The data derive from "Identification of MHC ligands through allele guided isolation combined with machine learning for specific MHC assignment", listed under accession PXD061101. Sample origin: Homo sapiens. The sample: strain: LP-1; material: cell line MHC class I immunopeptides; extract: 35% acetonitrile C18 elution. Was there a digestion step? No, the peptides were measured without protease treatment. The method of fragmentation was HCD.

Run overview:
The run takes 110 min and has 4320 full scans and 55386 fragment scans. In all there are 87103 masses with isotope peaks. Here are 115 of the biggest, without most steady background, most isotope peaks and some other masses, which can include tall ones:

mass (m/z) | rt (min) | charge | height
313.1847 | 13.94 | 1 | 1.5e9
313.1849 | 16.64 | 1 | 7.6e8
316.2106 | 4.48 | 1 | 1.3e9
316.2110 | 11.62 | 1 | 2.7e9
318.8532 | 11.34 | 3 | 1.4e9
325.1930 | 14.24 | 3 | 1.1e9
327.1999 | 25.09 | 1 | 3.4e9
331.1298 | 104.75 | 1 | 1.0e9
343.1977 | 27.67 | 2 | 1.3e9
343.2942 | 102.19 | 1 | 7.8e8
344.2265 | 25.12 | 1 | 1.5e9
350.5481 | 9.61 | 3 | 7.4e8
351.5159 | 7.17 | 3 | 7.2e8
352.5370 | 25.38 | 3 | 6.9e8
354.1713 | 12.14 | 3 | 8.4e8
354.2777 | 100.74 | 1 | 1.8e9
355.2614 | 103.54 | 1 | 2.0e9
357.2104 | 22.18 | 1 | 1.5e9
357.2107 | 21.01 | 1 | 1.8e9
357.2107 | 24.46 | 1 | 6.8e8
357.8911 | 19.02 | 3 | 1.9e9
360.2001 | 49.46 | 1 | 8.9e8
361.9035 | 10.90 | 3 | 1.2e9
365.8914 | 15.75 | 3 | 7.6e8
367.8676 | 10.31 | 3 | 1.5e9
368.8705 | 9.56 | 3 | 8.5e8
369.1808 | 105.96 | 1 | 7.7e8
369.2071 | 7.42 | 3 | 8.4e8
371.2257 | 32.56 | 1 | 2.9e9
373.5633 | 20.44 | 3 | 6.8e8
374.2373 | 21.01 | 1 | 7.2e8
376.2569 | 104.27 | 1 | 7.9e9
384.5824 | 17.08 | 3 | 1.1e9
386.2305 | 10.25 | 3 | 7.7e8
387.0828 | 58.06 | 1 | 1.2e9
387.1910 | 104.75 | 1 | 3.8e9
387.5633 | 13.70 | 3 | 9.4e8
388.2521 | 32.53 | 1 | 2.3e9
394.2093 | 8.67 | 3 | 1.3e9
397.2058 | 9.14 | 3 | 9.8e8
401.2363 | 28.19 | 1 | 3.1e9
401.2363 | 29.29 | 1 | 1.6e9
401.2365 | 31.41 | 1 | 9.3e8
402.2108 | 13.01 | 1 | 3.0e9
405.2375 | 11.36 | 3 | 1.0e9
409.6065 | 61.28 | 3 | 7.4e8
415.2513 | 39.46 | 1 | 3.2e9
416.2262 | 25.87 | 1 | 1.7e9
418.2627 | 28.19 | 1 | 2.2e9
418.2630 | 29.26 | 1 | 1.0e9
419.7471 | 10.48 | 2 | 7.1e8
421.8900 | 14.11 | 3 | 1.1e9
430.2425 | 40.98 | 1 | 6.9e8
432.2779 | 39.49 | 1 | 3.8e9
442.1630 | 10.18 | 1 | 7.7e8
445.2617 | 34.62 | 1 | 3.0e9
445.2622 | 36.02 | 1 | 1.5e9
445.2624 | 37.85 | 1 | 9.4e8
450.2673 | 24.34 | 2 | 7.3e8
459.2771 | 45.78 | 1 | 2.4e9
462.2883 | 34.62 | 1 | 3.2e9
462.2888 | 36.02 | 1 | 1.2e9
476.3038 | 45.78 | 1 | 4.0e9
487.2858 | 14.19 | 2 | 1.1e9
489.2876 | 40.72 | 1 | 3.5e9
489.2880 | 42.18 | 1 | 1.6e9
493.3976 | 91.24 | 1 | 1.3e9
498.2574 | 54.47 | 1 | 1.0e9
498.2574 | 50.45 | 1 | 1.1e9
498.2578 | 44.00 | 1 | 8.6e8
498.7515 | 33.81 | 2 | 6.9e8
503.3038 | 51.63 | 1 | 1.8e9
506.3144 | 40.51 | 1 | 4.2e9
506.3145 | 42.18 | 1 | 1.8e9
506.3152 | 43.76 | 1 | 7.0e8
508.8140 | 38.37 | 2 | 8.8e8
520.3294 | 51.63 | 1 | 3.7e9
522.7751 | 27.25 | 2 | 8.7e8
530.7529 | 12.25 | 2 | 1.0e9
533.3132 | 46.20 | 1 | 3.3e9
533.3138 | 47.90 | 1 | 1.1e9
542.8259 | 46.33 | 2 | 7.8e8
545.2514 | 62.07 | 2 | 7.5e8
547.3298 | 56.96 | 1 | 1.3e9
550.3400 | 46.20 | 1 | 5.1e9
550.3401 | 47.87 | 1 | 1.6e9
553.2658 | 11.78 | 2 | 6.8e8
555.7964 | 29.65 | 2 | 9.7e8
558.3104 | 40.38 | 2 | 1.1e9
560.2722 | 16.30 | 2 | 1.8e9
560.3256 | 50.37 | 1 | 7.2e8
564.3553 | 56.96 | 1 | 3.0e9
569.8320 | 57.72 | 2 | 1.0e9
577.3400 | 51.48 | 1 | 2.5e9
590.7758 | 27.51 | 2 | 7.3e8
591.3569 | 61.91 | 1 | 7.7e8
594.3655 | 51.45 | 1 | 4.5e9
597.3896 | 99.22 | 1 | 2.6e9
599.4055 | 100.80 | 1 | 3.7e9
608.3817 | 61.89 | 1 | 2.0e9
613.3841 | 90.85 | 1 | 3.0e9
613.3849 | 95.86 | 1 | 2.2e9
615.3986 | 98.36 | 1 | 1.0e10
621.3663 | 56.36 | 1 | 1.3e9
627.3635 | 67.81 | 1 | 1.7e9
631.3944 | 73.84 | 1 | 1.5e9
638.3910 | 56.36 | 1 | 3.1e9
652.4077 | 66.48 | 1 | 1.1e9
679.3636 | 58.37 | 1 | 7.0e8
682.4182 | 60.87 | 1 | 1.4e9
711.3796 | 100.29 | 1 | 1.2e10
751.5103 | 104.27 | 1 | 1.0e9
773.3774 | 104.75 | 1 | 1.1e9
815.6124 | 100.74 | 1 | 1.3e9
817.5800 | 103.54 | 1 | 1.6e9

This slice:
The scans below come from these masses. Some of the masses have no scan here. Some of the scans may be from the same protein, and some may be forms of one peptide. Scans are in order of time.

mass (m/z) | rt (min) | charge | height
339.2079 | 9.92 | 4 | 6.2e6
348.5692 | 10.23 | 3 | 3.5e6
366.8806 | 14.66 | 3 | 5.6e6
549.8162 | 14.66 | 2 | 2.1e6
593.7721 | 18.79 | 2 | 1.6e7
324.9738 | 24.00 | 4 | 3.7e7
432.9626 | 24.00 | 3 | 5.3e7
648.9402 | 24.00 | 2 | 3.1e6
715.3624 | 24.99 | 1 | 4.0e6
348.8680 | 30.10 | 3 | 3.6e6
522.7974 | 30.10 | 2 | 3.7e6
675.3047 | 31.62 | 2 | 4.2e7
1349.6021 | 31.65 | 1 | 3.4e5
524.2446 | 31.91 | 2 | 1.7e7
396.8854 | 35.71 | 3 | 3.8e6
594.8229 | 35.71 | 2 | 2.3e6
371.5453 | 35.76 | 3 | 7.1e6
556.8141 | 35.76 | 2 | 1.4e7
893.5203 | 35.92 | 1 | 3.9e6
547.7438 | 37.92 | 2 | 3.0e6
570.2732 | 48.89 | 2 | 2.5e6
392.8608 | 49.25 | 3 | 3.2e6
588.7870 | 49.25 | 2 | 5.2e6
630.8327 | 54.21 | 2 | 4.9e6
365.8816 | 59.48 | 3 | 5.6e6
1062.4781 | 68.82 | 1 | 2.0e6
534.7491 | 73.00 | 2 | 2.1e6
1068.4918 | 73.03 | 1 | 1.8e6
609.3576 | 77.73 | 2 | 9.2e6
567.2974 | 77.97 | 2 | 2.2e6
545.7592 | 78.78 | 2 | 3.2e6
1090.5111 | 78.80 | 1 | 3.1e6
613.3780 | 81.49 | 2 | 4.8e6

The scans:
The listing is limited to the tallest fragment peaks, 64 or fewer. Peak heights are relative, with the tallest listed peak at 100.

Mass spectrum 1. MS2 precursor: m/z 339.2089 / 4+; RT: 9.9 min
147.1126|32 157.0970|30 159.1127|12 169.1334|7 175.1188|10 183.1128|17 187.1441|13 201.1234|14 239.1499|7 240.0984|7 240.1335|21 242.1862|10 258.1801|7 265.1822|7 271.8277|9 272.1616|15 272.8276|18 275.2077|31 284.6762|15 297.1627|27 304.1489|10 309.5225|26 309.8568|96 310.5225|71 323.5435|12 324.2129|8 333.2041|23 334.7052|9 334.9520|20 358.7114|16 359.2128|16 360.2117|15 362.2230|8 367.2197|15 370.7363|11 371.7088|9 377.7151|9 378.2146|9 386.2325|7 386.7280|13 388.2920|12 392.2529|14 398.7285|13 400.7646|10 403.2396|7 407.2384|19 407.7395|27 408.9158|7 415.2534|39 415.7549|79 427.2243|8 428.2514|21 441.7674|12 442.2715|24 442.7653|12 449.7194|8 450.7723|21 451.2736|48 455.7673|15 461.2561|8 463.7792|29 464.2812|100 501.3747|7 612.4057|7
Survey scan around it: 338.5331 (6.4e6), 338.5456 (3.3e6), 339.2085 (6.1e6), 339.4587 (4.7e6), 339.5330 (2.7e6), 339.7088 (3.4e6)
Proposed peptide: unassigned

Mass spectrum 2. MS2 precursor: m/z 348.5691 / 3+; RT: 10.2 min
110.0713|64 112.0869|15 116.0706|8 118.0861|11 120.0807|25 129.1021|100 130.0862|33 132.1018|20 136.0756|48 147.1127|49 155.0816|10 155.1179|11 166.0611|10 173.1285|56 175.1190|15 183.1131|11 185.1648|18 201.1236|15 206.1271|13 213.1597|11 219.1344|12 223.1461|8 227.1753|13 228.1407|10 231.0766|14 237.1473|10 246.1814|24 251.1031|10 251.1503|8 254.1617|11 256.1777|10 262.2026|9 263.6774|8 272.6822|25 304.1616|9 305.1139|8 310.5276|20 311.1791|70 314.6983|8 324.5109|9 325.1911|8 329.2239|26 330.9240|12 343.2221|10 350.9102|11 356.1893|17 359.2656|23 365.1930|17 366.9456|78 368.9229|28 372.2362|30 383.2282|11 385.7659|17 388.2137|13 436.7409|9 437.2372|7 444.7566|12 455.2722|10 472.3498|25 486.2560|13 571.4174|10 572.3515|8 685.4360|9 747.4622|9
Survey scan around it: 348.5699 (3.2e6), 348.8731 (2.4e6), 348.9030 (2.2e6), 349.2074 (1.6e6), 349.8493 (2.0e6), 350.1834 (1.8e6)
Proposed peptide: RSKTVILVK
Confidence: confident, 99%
Fragment annotation:
mz,ion
129.1021,y1-H2O
147.1127,y1
130.0862,y1-NH3
372.2362,b3
472.3498,y4
246.1814,y2
359.2656,y3
112.0869,imm R-NH3
571.4174,y5
455.2722,b4-H2O
237.1473,b4^2
228.1407,b4-H2O^2
343.2221,b6^2
685.4360,b6
572.3515,b5

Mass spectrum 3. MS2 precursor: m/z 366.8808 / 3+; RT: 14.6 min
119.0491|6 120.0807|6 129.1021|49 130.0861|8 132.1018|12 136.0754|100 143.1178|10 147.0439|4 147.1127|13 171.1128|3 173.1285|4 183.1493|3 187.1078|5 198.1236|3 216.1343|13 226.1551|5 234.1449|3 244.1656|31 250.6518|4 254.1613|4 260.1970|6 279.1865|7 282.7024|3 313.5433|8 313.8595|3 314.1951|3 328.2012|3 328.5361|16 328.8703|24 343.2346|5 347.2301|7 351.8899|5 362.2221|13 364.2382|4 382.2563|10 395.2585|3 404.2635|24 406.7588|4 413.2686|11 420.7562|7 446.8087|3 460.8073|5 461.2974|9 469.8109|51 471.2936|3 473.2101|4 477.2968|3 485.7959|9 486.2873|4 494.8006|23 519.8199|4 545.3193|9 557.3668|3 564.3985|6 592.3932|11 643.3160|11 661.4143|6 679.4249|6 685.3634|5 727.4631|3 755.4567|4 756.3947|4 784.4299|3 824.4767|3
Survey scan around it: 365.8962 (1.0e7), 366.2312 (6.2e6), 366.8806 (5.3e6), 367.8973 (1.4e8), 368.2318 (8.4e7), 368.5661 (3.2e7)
Proposed peptide: AVRNSDLVPK
Confidence: probable, 90%
Fragment annotation:
mz,ion
129.1021,y1-H2O
244.1656,y2
147.1127,y1
643.3160,b6
143.1178,a2
130.0861,y1-NH3
226.1551,y2-H2O
343.2346,y3
756.3947,b7
171.1128,b2

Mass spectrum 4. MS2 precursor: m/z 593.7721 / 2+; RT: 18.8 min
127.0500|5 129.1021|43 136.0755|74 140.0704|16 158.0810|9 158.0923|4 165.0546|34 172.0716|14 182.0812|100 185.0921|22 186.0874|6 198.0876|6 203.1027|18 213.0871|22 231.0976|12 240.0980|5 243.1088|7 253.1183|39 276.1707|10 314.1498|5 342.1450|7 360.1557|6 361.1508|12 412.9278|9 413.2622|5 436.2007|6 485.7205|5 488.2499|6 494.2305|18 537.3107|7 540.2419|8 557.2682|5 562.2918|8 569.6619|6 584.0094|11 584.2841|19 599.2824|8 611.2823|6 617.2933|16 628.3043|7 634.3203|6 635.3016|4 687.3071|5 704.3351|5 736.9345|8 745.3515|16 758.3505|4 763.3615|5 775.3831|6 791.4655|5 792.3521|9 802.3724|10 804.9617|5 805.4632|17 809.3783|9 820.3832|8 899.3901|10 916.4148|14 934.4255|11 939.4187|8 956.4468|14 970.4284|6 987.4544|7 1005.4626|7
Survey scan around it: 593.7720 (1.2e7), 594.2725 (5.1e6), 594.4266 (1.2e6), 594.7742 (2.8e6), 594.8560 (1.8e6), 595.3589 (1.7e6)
Proposed peptide: ETFKEQGNAY
Confidence: confident, 99%
Fragment annotation:
mz,ion
182.0812,y1
136.0755,imm Y
253.1183,y2
213.0871,b2-H2O
494.2305,b9-H2O^2
203.1027,a2
745.3515,b6-H2O
617.2933,b5-H2O
956.4468,y8
172.0716,internal GN
916.4148,b8-H2O
231.0976,b2
934.4255,b8
276.1707,internal FK
802.3724,b7-H2O
792.3521,y7-NH3
809.3783,y7
939.4187,y8-NH3
820.3832,b7
987.4544,b9-H2O
243.1088,internal GNA
1005.4626,b9
360.1557,b3-H2O
186.0874,internal QG
488.2499,b4-H2O
763.3615,b6
635.3016,b5
158.0923,internal QG-CO

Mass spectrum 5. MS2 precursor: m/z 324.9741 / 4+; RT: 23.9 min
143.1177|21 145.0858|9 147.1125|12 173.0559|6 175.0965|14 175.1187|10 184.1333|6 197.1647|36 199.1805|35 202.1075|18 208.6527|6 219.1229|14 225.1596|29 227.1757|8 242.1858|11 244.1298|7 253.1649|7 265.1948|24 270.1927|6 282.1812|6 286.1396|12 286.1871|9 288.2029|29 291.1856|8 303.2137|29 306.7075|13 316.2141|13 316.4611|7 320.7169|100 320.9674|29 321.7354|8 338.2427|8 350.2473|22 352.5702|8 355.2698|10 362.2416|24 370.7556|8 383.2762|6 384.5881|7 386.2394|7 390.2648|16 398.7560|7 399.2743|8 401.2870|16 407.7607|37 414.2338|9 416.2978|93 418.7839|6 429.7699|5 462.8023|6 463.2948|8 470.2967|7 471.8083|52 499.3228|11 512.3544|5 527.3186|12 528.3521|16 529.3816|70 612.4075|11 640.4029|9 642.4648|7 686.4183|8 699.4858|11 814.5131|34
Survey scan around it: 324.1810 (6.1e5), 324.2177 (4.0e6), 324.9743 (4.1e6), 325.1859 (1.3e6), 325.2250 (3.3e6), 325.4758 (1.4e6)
Proposed peptide: KLIKDGLIIRK
Confidence: confident, 99%
Fragment annotation:
mz,ion
320.7169,prec-NH3^4
416.2978,y3
529.3816,y4
471.8083,y8^2
407.7607,y7^2
199.1805,internal LI-CO
814.5131,y7
320.9674,prec-NH3^4+i
225.1596,b2-NH3
303.2137,y2
265.1948,y4^2
350.2473,y6^2
390.2648,y10^3
528.3521,y9^2
147.1125,y1
286.1396,internal DGL
699.4858,y6
242.1858,b2
355.2698,b3
286.1871,y2-NH3
414.2338,internal IKDG
463.2948,y8-NH3^2
399.2743,y3-NH3
338.2427,b3-NH3
291.1856,b5-NH3^2
352.5702,y9^3
227.1757,internal LI
321.7354,y5^2
398.7560,y7-H2O^2
642.4648,y5
244.1298,internal KD
470.2967,internal LIKD
173.0559,internal DG
462.8023,y8-H2O^2
270.1927,internal IR
383.2762,internal IIR
208.6527,y3^2
512.3544,y4-NH3

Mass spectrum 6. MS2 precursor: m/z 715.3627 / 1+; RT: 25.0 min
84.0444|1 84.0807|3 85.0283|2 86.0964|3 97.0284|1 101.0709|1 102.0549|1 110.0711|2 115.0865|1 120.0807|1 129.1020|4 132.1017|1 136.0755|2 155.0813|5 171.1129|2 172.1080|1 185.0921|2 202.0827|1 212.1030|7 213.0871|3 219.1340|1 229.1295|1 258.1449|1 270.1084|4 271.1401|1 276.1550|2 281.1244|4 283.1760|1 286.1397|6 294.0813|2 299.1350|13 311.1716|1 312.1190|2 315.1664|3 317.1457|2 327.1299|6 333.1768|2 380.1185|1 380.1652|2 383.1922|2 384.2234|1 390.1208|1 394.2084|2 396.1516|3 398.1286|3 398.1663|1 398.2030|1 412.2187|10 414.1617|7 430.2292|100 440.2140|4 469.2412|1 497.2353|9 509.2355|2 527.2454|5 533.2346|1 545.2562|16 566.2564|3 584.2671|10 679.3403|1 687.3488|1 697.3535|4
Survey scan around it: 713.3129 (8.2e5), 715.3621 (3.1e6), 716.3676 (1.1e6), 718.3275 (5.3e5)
Proposed peptide: VADPGGSL
Confidence: confident, 99%
Fragment annotation:
mz,ion
430.2292,y5
545.2562,y6
299.1350,internal PGGS
584.2671,b7
412.2187,y5-H2O
497.2353,b6
212.1030,internal PGG
286.1397,b3
327.1299,internal DPGG
527.2454,y6-H2O
155.0813,internal PG
440.2140,b5
270.1084,internal DPG
697.3535,prec-H2O
213.0871,internal DP
566.2564,b7-H2O
86.0964,imm L/I
315.1664,y4-H2O
171.1129,b2
276.1550,y3
333.1768,y4
185.0921,internal DP-CO
383.1922,b4
132.1017,y1
202.0827,internal GGS
258.1449,a3
469.2412,a6
219.1340,y2

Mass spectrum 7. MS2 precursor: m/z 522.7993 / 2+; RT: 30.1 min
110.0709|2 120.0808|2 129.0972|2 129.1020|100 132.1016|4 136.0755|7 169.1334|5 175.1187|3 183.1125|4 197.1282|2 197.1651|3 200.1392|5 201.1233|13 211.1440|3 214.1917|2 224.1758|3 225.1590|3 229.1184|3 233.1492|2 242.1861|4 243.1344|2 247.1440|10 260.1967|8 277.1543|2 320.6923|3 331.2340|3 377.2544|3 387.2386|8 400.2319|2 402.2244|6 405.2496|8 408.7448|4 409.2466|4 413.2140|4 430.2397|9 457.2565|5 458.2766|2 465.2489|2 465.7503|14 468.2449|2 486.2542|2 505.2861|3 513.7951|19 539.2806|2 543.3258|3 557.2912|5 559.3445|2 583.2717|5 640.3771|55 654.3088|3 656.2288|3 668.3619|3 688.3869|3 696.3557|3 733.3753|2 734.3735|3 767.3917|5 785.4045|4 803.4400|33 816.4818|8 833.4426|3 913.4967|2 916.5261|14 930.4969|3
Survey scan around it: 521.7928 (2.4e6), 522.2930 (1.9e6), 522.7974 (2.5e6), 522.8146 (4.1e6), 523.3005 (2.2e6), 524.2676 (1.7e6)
Proposed peptide: EVKEDIAKL
Confidence: confident, 99%
Fragment annotation:
mz,ion
513.7951,prec-H2O^2
201.1233,a2
260.1967,y2
816.4818,y7
457.2565,b8^2
767.3917,b7-H2O
583.2717,b5-H2O
132.1016,y1
785.4045,b7
409.2466,y7^2+i
242.1861,y2-H2O
408.7448,y7^2
688.3869,y6
696.3557,b6-H2O
331.2340,y3
229.1184,b2
468.2449,b4-H2O
559.3445,y5
458.2766,y8^2
400.2319,y7-NH3^2
486.2542,b4
913.4967,b8

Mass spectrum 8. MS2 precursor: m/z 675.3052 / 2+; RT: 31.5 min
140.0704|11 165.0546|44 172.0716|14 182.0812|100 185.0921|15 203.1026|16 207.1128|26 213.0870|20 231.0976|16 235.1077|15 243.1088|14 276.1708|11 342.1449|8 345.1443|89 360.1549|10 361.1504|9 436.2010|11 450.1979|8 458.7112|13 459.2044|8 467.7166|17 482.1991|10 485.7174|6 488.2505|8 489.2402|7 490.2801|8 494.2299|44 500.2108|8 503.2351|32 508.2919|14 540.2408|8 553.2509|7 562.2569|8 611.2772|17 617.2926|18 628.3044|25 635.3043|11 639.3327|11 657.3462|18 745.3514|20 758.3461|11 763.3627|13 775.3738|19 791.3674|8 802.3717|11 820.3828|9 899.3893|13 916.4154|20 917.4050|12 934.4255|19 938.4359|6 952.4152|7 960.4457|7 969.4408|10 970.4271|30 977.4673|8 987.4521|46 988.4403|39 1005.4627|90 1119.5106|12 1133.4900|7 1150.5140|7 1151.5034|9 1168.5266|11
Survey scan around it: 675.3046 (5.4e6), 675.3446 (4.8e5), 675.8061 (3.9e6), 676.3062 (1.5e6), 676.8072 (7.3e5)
Against scan 4, this peptide measures about 163.07 Da heavier. Recurring here: that scan's b2, b5, b6, b7, b8, b9 and y1. Shifted by that mass: that scan's y8 to 1119.5106 (y9 here).
Proposed peptide: ETFKEQGNAYY
Confidence: confident, 99%
Fragment annotation:
mz,ion
182.0812,y1
1005.4627,b9
345.1443,y2
987.4521,b9-H2O
494.2299,b9-H2O^2
988.4403,b9-NH3
503.2351,b9^2
207.1128,internal AY-CO
213.0870,b2-H2O
916.4154,b8-H2O
745.3514,b6-H2O
934.4255,b8
617.2926,b5-H2O
467.7166,b8^2
231.0976,b2
203.1026,a2
235.1077,internal AY
243.1088,internal GNA
172.0716,internal GN
763.3627,b6
458.7112,b8-H2O^2
1119.5106,y9
917.4050,b8-NH3
635.3043,b5
276.1708,internal FK
802.3717,b7-H2O
1168.5266,b10
360.1549,b3-H2O
820.3828,b7
1151.5034,b10-NH3
977.4673,a9
459.2044,b8-NH3^2
488.2505,b4-H2O
1150.5140,b10-H2O

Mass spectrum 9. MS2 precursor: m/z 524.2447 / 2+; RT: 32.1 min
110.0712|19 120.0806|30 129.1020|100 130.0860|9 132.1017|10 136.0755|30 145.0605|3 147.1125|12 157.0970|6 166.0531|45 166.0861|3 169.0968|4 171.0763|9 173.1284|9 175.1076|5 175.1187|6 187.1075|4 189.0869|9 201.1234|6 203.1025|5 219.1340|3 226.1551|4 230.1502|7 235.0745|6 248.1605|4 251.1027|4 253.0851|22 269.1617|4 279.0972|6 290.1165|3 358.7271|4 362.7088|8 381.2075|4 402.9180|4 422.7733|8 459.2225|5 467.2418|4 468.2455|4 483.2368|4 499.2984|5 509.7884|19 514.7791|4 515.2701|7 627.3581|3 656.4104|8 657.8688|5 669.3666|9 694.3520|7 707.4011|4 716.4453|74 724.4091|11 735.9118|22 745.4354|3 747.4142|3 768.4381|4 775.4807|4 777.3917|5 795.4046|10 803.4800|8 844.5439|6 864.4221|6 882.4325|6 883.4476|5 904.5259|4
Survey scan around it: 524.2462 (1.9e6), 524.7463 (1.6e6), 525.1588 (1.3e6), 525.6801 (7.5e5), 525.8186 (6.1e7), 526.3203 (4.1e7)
Proposed peptide: KPFSSFTSM[Oxidation]
Confidence: confident, 99%
Fragment annotation:
mz,ion
166.0531,y1
120.0806,imm F
253.0851,y2
795.4046,b7
189.0869,y2-CH4SO
694.3520,b6
235.0745,y2-H2O
882.4325,b8
864.4221,b8-H2O
777.3917,b7-H2O
226.1551,b2

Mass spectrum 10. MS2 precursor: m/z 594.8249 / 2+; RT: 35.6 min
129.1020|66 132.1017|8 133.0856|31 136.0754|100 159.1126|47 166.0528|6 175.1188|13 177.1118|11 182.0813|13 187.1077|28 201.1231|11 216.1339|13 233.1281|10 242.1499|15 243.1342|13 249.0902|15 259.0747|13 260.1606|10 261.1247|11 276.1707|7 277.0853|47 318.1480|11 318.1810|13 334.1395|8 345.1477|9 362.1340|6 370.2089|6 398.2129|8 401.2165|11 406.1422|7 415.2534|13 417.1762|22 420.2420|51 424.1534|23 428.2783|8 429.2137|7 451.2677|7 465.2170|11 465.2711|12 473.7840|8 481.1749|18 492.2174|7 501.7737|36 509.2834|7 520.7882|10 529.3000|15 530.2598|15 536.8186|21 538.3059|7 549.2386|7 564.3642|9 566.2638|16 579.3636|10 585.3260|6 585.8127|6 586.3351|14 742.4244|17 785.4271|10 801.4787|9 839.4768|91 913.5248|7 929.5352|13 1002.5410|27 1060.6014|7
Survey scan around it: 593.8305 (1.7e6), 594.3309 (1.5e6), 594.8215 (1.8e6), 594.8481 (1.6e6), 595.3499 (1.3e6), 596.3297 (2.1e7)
Proposed peptide: SVYPYKLYR
Confidence: confident, 99%
Fragment annotation:
mz,ion
136.0754,imm Y
839.4768,y6
420.2420,y6^2
159.1126,a2
501.7737,y7^2
187.1077,b2
1002.5410,y7
742.4244,y5
175.1188,y1
579.3636,y4
429.2137,b4-H2O
451.2677,y3
585.8127,prec-H2O^2

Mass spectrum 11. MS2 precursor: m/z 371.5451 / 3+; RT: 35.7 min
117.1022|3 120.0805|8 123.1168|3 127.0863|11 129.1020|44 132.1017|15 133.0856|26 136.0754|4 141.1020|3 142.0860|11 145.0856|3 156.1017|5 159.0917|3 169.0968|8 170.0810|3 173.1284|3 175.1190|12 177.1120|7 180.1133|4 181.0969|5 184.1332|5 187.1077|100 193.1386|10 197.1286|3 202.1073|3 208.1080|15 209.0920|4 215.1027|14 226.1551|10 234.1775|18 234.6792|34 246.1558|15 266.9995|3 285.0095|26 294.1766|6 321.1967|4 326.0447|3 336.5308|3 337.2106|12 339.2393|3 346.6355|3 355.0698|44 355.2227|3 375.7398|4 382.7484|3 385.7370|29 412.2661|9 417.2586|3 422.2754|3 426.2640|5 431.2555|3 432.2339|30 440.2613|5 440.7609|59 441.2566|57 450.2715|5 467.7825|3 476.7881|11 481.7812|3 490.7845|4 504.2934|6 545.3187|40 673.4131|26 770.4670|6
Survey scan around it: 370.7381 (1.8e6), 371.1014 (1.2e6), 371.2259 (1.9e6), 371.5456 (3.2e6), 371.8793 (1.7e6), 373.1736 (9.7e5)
Proposed peptide: DVQPKLWAR
Confidence: confident, 99%
Fragment annotation:
mz,ion
187.1077,a2
441.2566,y7-NH3^2
545.3187,y4
432.2339,y3
385.7370,y6^2
673.4131,y5
246.1558,y2
208.1080,y3-NH3^2
215.1027,b2
175.1190,y1
337.2106,y5^2
226.1551,internal PK
770.4670,y6
490.7845,y8-NH3^2
159.0917,imm W
339.2393,internal PKL

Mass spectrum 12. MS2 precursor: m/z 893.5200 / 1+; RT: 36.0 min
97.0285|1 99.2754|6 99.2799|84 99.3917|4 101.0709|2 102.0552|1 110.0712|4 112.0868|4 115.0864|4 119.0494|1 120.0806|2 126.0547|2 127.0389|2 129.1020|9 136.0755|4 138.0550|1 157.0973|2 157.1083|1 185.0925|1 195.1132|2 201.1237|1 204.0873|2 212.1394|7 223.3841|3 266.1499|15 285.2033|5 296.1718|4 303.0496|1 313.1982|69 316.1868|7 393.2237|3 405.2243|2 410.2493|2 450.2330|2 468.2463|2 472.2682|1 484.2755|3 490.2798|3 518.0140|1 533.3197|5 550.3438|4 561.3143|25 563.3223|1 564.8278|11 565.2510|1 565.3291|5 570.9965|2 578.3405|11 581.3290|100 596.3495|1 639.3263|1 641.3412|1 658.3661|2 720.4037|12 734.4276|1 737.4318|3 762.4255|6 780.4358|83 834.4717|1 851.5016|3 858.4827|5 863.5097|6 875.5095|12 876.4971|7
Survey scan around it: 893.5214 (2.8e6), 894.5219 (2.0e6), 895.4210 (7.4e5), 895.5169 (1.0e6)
Proposed peptide: GVRPPAPSL
Confidence: confident, 99%
Fragment annotation:
mz,ion
581.3290,y6
313.1982,b3
561.3143,b6-NH3
266.1499,internal PPA
720.4037,y7-NH3
875.5095,prec-H2O
578.3405,b6
129.1020,a2
876.4971,prec-NH3
316.1868,y3
762.4255,b8
285.2033,a3
112.0868,imm R-NH3
550.3438,a6
393.2237,b4-NH3
737.4318,y7
484.2755,y5
490.2798,b5-NH3
157.0973,b2
450.2330,internal PPAPS
410.2493,b4
195.1132,internal PP
658.3661,b7-NH3
563.3223,y6-H2O
734.4276,a8
185.0925,internal PS
201.1237,y2-H2O

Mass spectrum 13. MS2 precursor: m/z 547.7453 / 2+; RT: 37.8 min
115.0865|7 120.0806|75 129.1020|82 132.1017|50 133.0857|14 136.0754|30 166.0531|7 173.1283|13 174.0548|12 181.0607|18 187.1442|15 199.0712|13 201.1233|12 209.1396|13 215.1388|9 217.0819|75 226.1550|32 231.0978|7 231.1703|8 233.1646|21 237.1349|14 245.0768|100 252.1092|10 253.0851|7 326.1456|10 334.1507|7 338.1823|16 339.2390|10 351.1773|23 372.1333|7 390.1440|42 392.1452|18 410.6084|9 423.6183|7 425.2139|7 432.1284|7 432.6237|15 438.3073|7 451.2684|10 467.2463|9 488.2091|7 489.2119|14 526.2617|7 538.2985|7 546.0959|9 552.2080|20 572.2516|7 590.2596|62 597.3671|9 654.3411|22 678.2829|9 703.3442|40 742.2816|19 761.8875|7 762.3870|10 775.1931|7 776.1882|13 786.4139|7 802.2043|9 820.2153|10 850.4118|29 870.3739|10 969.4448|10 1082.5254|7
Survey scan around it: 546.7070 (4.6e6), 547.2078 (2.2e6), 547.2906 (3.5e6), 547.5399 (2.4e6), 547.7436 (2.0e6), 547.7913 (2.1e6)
Proposed peptide: DEFITVHSM[Oxidation]
Confidence: confident, 99%
Fragment annotation:
mz,ion
245.0768,b2
120.0806,imm F
217.0819,a2
590.2596,y5
390.1440,y3
703.3442,y6
850.4118,y7
392.1452,b3
338.1823,internal TVH
187.1442,internal IT-CO
237.1349,internal VH
489.2119,y4
209.1396,internal VH-CO
173.1283,internal TV-CO
201.1233,internal TV
451.2684,internal ITVH
326.1456,y3-CH4SO
215.1388,internal IT
786.4139,y7-CH4SO
425.2139,y4-CH4SO
253.0851,y2
572.2516,y5-H2O
166.0531,y1
372.1333,y3-H2O
526.2617,y5-CH4SO

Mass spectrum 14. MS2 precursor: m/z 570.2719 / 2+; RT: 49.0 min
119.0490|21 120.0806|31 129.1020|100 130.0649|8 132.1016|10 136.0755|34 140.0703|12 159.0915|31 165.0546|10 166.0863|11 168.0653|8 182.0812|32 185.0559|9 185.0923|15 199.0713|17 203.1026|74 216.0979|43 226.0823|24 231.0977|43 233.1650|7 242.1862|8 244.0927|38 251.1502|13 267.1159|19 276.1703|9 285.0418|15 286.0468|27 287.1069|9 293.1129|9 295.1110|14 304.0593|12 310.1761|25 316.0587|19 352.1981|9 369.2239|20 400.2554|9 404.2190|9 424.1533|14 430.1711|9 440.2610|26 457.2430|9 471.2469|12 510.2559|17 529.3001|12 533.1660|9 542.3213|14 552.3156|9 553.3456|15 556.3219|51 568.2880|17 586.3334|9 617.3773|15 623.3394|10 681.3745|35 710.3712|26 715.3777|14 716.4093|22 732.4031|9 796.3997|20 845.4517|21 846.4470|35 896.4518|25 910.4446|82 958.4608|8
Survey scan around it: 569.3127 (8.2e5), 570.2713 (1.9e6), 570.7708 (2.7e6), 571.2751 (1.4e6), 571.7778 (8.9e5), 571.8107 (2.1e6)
Proposed peptide: NEWSLKAEY
Confidence: confident, 99%
Fragment annotation:
mz,ion
216.0979,a2
244.0927,b2
136.0755,imm Y
182.0812,y1
159.0915,imm W
710.3712,y6
896.4518,y7
226.0823,b2-H2O
510.2559,y4
623.3394,y5
430.1711,b3
400.2554,internal SLKA
293.1129,y2-H2O
958.4608,b8
Probably co-isolated: TENDIRVM[Oxidation]F, charge 2, m/z 570.77; its peaks: y1 166.0863, b2 231.0977, y4 568.2880, y5 681.3745, y6 796.3997, y7 910.4446

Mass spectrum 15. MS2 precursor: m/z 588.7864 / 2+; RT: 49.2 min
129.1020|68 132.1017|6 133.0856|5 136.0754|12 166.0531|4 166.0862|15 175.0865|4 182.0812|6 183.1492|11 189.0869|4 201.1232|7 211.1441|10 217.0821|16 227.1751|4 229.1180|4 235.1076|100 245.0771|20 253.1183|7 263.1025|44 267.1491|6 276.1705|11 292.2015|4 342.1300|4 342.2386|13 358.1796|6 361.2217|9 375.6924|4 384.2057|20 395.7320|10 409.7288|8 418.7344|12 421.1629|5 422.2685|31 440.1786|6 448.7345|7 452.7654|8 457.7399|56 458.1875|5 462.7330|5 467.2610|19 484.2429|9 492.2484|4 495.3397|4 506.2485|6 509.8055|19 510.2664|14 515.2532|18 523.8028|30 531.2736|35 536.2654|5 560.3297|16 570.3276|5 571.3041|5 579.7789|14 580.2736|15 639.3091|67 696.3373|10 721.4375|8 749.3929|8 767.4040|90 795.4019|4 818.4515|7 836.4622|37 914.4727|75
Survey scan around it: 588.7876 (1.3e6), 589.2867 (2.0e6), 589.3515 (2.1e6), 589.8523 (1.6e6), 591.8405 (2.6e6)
Proposed peptide: DFFKERTSF
Confidence: confident, 99%
Fragment annotation:
mz,ion
235.1076,a2
767.4040,y6
914.4727,y7
639.3091,y5
457.7399,y7^2
263.1025,b2
531.2736,y8^2
384.2057,y6^2
580.2736,prec-NH3^2
166.0862,y1
510.2664,y4
579.7789,prec-H2O^2
276.1705,internal FK
749.3929,y6-H2O
448.7345,y7-H2O^2
253.1183,y2
506.2485,b8^2
462.7330,b7^2
189.0869,internal TS
375.6924,y6-NH3^2
Probably co-isolated: RPKLPEDPLL, charge 2, m/z 589.35; its peaks: y1 132.1017, y3 342.2386, b4 495.3397, b6 721.4375, b7 836.4622

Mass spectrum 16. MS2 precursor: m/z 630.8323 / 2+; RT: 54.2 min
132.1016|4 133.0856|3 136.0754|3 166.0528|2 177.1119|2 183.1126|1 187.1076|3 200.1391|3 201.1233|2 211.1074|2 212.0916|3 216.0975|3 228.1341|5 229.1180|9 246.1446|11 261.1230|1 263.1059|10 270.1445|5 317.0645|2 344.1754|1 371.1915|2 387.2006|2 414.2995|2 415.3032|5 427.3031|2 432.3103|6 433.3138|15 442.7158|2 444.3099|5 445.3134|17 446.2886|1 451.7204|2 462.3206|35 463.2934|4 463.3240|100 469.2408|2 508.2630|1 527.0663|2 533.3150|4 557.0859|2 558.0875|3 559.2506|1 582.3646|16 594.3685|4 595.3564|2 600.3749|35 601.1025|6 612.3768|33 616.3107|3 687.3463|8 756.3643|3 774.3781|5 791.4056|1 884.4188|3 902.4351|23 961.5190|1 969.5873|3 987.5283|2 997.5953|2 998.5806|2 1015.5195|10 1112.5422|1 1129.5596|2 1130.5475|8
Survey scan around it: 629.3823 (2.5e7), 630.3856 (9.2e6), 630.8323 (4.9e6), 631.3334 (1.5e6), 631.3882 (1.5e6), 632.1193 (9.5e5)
Proposed peptide: KPNEFASQINL
Confidence: confident, 99%
Fragment annotation:
mz,ion
902.4351,b8
246.1446,y2
1015.5195,b9
229.1180,y2-NH3
687.3463,b6
228.1341,y2-H2O
774.3781,b7
132.1016,y1
616.3107,b5
756.3643,b7-H2O
884.4188,b8-H2O
987.5283,a9
442.7158,b8-H2O^2
469.2408,b4
1129.5596,b10
451.7204,b8^2
1112.5422,b10-NH3
344.1754,b6^2
508.2630,b9^2

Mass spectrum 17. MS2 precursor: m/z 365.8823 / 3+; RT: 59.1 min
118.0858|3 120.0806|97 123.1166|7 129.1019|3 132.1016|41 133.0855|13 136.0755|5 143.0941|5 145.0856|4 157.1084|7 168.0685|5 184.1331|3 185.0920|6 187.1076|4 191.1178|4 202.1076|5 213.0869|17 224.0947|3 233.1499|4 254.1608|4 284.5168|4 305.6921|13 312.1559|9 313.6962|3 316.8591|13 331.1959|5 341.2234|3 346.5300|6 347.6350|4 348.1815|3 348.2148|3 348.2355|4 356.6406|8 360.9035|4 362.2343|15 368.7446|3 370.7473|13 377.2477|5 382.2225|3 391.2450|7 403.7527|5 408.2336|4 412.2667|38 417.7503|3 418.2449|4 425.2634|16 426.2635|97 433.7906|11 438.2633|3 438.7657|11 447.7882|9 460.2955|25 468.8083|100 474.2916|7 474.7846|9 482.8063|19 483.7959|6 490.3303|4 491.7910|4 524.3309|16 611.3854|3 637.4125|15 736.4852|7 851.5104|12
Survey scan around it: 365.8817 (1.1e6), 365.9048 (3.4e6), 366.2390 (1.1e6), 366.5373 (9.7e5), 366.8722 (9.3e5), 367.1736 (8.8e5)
Proposed peptide: FPDVLVHRL
Confidence: confident, 99%
Fragment annotation:
mz,ion
426.2635,y7^2
120.0806,imm F
132.1016,y1
213.0869,internal PD
425.2634,y3
524.3309,y4
637.4125,y5
316.8591,y8^3
851.5104,y7
312.1559,internal PDV
474.7846,y8^2
736.4852,y6
185.0920,internal PD-CO
408.2336,y3-NH3
368.7446,y6^2
417.7503,y7-NH3^2

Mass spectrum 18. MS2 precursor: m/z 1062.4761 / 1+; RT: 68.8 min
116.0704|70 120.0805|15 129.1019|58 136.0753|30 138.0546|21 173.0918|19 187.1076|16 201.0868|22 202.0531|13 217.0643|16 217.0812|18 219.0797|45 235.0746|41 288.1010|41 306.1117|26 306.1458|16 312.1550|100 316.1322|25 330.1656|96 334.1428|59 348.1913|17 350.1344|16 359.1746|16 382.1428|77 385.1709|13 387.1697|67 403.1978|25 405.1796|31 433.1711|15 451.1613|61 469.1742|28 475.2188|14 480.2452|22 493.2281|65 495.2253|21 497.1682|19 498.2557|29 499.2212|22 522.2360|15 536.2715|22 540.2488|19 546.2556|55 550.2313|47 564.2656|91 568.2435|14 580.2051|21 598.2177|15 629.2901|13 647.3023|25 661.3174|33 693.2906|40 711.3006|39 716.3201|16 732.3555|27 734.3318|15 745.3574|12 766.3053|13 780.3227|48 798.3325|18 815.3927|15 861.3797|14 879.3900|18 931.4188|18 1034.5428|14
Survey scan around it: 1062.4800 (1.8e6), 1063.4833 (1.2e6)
Proposed peptide: DTIYAM[Oxidation]SVF
Confidence: confident, 99%
Fragment annotation:
mz,ion
330.1656,b3
564.2656,b5
382.1428,internal YAM[Oxidation]
493.2281,b4
334.1428,internal M[Oxidation]SV
546.2556,b5-H2O
780.3227,b7-H2O
288.1010,internal AM[Oxidation]S-H2O
693.2906,b6-H2O
711.3006,b6
405.1796,internal AM[Oxidation]SV
136.0753,imm Y
469.1742,internal YAM[Oxidation]S
306.1117,internal AM[Oxidation]S
316.1322,internal M[Oxidation]SV-H2O
647.3023,b6-CH4SO
499.2212,y4
536.2715,a5
495.2253,internal IYAM[Oxidation]
798.3325,b7
879.3900,b8-H2O
217.0812,b2
348.1913,internal IYA
120.0805,imm F
734.3318,b7-CH4SO
475.2188,b4-H2O

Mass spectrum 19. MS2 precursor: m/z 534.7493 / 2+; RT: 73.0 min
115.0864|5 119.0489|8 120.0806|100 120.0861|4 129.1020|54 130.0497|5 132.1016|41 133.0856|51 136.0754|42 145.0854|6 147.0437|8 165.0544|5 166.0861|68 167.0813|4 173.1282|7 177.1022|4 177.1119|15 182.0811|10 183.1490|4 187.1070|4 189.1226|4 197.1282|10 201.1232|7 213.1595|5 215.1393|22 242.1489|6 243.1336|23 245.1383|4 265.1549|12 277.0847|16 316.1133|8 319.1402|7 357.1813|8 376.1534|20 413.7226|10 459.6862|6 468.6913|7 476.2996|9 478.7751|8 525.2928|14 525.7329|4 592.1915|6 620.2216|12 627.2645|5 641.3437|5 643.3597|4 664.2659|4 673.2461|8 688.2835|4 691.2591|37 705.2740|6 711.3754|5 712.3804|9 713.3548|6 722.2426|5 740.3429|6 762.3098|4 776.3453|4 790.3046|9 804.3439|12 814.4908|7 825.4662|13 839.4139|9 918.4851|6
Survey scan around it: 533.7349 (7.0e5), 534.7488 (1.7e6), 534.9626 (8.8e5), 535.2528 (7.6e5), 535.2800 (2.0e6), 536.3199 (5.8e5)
Proposed peptide: M[Oxidation]EVDEALVF
Confidence: confident, 99%
Fragment annotation:
mz,ion
120.0806,imm F
166.0861,y1
691.2591,b6
376.1534,b3
277.0847,b2
620.2216,b5
804.3439,b7
265.1549,y2
839.4139,b8-CH4SO
316.1133,internal DEA
673.2461,b6-H2O
740.3429,b7-CH4SO
627.2645,b6-CH4SO
776.3453,a7

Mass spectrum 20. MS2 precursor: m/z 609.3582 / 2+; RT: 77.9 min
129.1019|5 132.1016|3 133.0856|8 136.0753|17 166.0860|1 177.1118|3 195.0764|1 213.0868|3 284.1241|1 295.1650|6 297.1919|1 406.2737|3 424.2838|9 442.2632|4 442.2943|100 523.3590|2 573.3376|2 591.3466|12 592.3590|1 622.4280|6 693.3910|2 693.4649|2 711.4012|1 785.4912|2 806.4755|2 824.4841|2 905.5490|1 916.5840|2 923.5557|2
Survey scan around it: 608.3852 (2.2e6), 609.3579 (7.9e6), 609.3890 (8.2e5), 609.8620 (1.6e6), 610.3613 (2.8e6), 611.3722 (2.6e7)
Proposed peptide: ETAPAKLIVYL
Confidence: confident, 99%
Fragment annotation:
mz,ion
136.0753,imm Y
295.1650,y2
622.4280,internal PAKLIV
132.1016,y1
213.0868,b2-H2O
923.5557,b9
523.3590,internal PAKLI
806.4755,b8-H2O
693.3910,b7-H2O
916.5840,y8
824.4841,b8
297.1919,internal PAK
284.1241,b3-H2O
905.5490,b9-H2O
711.4012,b7

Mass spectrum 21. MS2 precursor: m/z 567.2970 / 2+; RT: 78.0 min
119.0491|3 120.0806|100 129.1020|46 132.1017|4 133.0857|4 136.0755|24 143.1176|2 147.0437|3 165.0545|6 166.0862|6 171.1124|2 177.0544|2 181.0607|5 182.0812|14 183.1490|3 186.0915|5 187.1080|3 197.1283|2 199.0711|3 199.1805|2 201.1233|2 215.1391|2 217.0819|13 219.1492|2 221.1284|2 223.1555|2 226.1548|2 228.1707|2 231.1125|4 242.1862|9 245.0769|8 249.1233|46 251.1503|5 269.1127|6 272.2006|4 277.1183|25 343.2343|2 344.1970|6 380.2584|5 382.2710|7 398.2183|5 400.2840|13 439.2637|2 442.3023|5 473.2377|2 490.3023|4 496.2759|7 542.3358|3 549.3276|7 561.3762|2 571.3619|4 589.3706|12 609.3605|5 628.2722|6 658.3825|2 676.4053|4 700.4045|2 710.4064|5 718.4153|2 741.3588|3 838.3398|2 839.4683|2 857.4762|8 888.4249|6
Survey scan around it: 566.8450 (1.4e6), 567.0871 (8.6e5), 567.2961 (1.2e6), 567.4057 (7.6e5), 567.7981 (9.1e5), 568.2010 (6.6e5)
Proposed peptide: FEFTLKVSY
Confidence: confident, 99%
Fragment annotation:
mz,ion
120.0806,imm F
249.1233,a2
277.1183,b2
136.0755,imm Y
182.0812,y1
242.1862,internal LK
857.4762,y7
496.2759,y4
269.1127,y2
609.3605,y5
710.4064,y6
442.3023,internal TLKV
490.3023,internal FTLK
187.1080,internal VS
343.2343,internal TLK
228.1707,internal KV
215.1391,internal TL
197.1283,internal TL-H2O
839.4683,y7-H2O

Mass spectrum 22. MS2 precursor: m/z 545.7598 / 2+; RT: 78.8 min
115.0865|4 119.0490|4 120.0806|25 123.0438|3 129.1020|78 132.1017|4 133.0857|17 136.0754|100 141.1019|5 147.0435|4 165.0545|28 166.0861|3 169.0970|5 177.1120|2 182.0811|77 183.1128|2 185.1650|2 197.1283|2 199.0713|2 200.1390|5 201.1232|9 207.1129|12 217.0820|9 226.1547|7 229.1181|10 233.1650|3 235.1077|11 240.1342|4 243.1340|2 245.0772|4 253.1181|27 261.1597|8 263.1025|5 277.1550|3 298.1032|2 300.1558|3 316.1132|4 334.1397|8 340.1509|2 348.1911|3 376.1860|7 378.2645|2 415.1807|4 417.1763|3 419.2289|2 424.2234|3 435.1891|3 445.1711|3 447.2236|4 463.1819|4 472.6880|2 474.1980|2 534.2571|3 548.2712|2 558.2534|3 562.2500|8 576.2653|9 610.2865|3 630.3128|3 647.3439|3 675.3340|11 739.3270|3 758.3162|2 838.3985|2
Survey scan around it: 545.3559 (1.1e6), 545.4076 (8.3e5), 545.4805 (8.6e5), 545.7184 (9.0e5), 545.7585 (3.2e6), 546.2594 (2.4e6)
Proposed peptide: VEADFLYAY
Confidence: confident, 99%
Fragment annotation:
mz,ion
136.0754,imm Y
182.0811,y1
253.1181,y2
120.0806,imm F
675.3340,b6
235.1077,y2-H2O
229.1181,b2
201.1232,a2
334.1397,internal ADF
261.1597,internal FL
562.2500,b5
376.1860,internal DFL
263.1025,internal DF
447.2236,internal ADFL
463.1819,internal EADF
415.1807,b4
316.1132,internal EAD
277.1550,internal LY
534.2571,a5
647.3439,a6
424.2234,internal FLY
300.1558,b3
348.1911,internal LYA
233.1650,internal FL-CO
838.3985,b7
298.1032,internal EAD-H2O

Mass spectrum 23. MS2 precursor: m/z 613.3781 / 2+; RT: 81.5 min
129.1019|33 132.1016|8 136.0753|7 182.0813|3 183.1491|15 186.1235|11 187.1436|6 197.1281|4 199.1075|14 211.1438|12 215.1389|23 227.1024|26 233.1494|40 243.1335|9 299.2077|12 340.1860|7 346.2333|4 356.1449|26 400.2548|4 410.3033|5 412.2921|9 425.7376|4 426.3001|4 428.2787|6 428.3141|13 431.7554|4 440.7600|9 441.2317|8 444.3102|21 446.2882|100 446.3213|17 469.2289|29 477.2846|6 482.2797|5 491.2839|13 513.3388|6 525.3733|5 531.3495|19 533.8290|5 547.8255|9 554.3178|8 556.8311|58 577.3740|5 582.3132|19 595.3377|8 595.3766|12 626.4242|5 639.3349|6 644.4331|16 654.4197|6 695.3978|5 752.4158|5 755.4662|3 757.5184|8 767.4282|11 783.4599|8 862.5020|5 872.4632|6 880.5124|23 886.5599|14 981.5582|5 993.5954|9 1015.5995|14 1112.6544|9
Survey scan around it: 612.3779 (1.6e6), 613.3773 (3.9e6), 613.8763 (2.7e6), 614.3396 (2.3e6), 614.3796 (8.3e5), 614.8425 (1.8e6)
Proposed peptide: IPEEILGKITL
Confidence: probable, 90%
Fragment annotation:
mz,ion
556.8311,y10^2
233.1494,y2
469.2289,b4
227.1024,internal PE
356.1449,internal PEE
880.5124,b8
215.1389,y2-H2O
531.3495,y5
582.3132,b5
644.4331,y6
183.1491,a2
1015.5995,y9
886.5599,y8
199.1075,internal PE-CO
211.1438,b2
299.2077,internal LGK
186.1235,internal GK
547.8255,b10^2
412.2921,internal ILGK
243.1335,internal EI
993.5954,b9
440.7600,b8^2
1112.6544,y10
554.3178,a5
757.5184,y7
132.1016,y1
441.2317,a4
340.1860,b3
513.3388,y5-H2O
639.3349,internal PEEILG
626.4242,y6-H2O
862.5020,b8-H2O
695.3978,b6
752.4158,b7
400.2548,internal GKIT
431.7554,b8-H2O^2
346.2333,y3

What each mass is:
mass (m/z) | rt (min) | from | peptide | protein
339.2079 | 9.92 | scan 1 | unknown | -
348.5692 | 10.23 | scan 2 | RSKTVILVK | RBM19
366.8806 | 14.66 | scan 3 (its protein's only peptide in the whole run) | AVRNSDLVPK | R3HDM4 (rests on one peptide)
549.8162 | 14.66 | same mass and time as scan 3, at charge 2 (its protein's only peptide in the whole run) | AVRNSDLVPK | R3HDM4 (rests on one peptide)
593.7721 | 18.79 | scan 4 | ETFKEQGNAY | DNAJC7
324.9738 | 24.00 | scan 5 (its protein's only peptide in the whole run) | KLIKDGLIIRK | RPL19 (rests on one peptide)
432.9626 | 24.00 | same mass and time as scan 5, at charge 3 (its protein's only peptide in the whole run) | KLIKDGLIIRK | RPL19 (rests on one peptide)
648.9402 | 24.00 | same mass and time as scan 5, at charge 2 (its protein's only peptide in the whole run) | KLIKDGLIIRK | RPL19 (rests on one peptide)
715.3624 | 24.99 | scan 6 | VADPGGSL | ZBTB38
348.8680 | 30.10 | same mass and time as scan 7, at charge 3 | EVKEDIAKL | TRAP1
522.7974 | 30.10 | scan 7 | EVKEDIAKL | TRAP1
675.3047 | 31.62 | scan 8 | ETFKEQGNAYY | DNAJC7
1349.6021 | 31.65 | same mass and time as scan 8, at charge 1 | ETFKEQGNAYY | DNAJC7
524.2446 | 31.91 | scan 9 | KPFSSFTSM[Oxidation] | RASSF6
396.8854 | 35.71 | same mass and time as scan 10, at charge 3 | SVYPYKLYR | ZBTB38
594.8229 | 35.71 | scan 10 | SVYPYKLYR | ZBTB38
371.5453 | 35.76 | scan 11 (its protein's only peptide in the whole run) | DVQPKLWAR | NDUFA2 (rests on one peptide)
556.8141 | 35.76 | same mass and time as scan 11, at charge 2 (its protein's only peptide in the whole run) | DVQPKLWAR | NDUFA2 (rests on one peptide)
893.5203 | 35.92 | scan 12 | GVRPPAPSL | SORL1
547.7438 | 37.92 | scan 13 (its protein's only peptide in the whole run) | DEFITVHSM[Oxidation] | TGFBRAP1 (rests on one peptide)
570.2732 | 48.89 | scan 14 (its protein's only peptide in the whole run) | NEWSLKAEY | ATG9A (rests on one peptide)
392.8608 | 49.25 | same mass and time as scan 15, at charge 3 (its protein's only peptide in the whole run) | DFFKERTSF | PLPP1 (rests on one peptide)
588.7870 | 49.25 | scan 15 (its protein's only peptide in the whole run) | DFFKERTSF | PLPP1 (rests on one peptide)
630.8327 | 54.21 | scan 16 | KPNEFASQINL | EIF3D
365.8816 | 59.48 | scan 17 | FPDVLVHRL | HERC2
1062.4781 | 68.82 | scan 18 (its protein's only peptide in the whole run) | DTIYAM[Oxidation]SVF | PIGC (rests on one peptide)
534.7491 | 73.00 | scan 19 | M[Oxidation]EVDEALVF | EPM2AIP1
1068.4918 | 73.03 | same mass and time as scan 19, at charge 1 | M[Oxidation]EVDEALVF | EPM2AIP1
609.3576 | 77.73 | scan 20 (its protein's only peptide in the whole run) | ETAPAKLIVYL | THTPA (rests on one peptide)
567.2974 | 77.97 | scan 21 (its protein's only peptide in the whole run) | FEFTLKVSY | KIF4A (or a close relative) (rests on one peptide)
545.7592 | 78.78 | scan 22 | VEADFLYAY | CASP3
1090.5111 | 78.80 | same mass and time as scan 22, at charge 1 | VEADFLYAY | CASP3
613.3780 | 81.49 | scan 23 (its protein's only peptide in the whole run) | IPEEILGKITL | MAP2K4 (rests on one peptide)

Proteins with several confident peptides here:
- Scans 4 and 8: 2 peptides of DnaJ homolog subfamily C member 7 (DNAJC7, Q99615). These scans cover residues 29-39 of its 494 residues.
- Scans 6 and 10: 2 peptides of Zinc finger and BTB domain-containing protein 38 (ZBTB38, Q8NAP3). These scans cover residues 559-567 and 795-802 of its 1195 residues.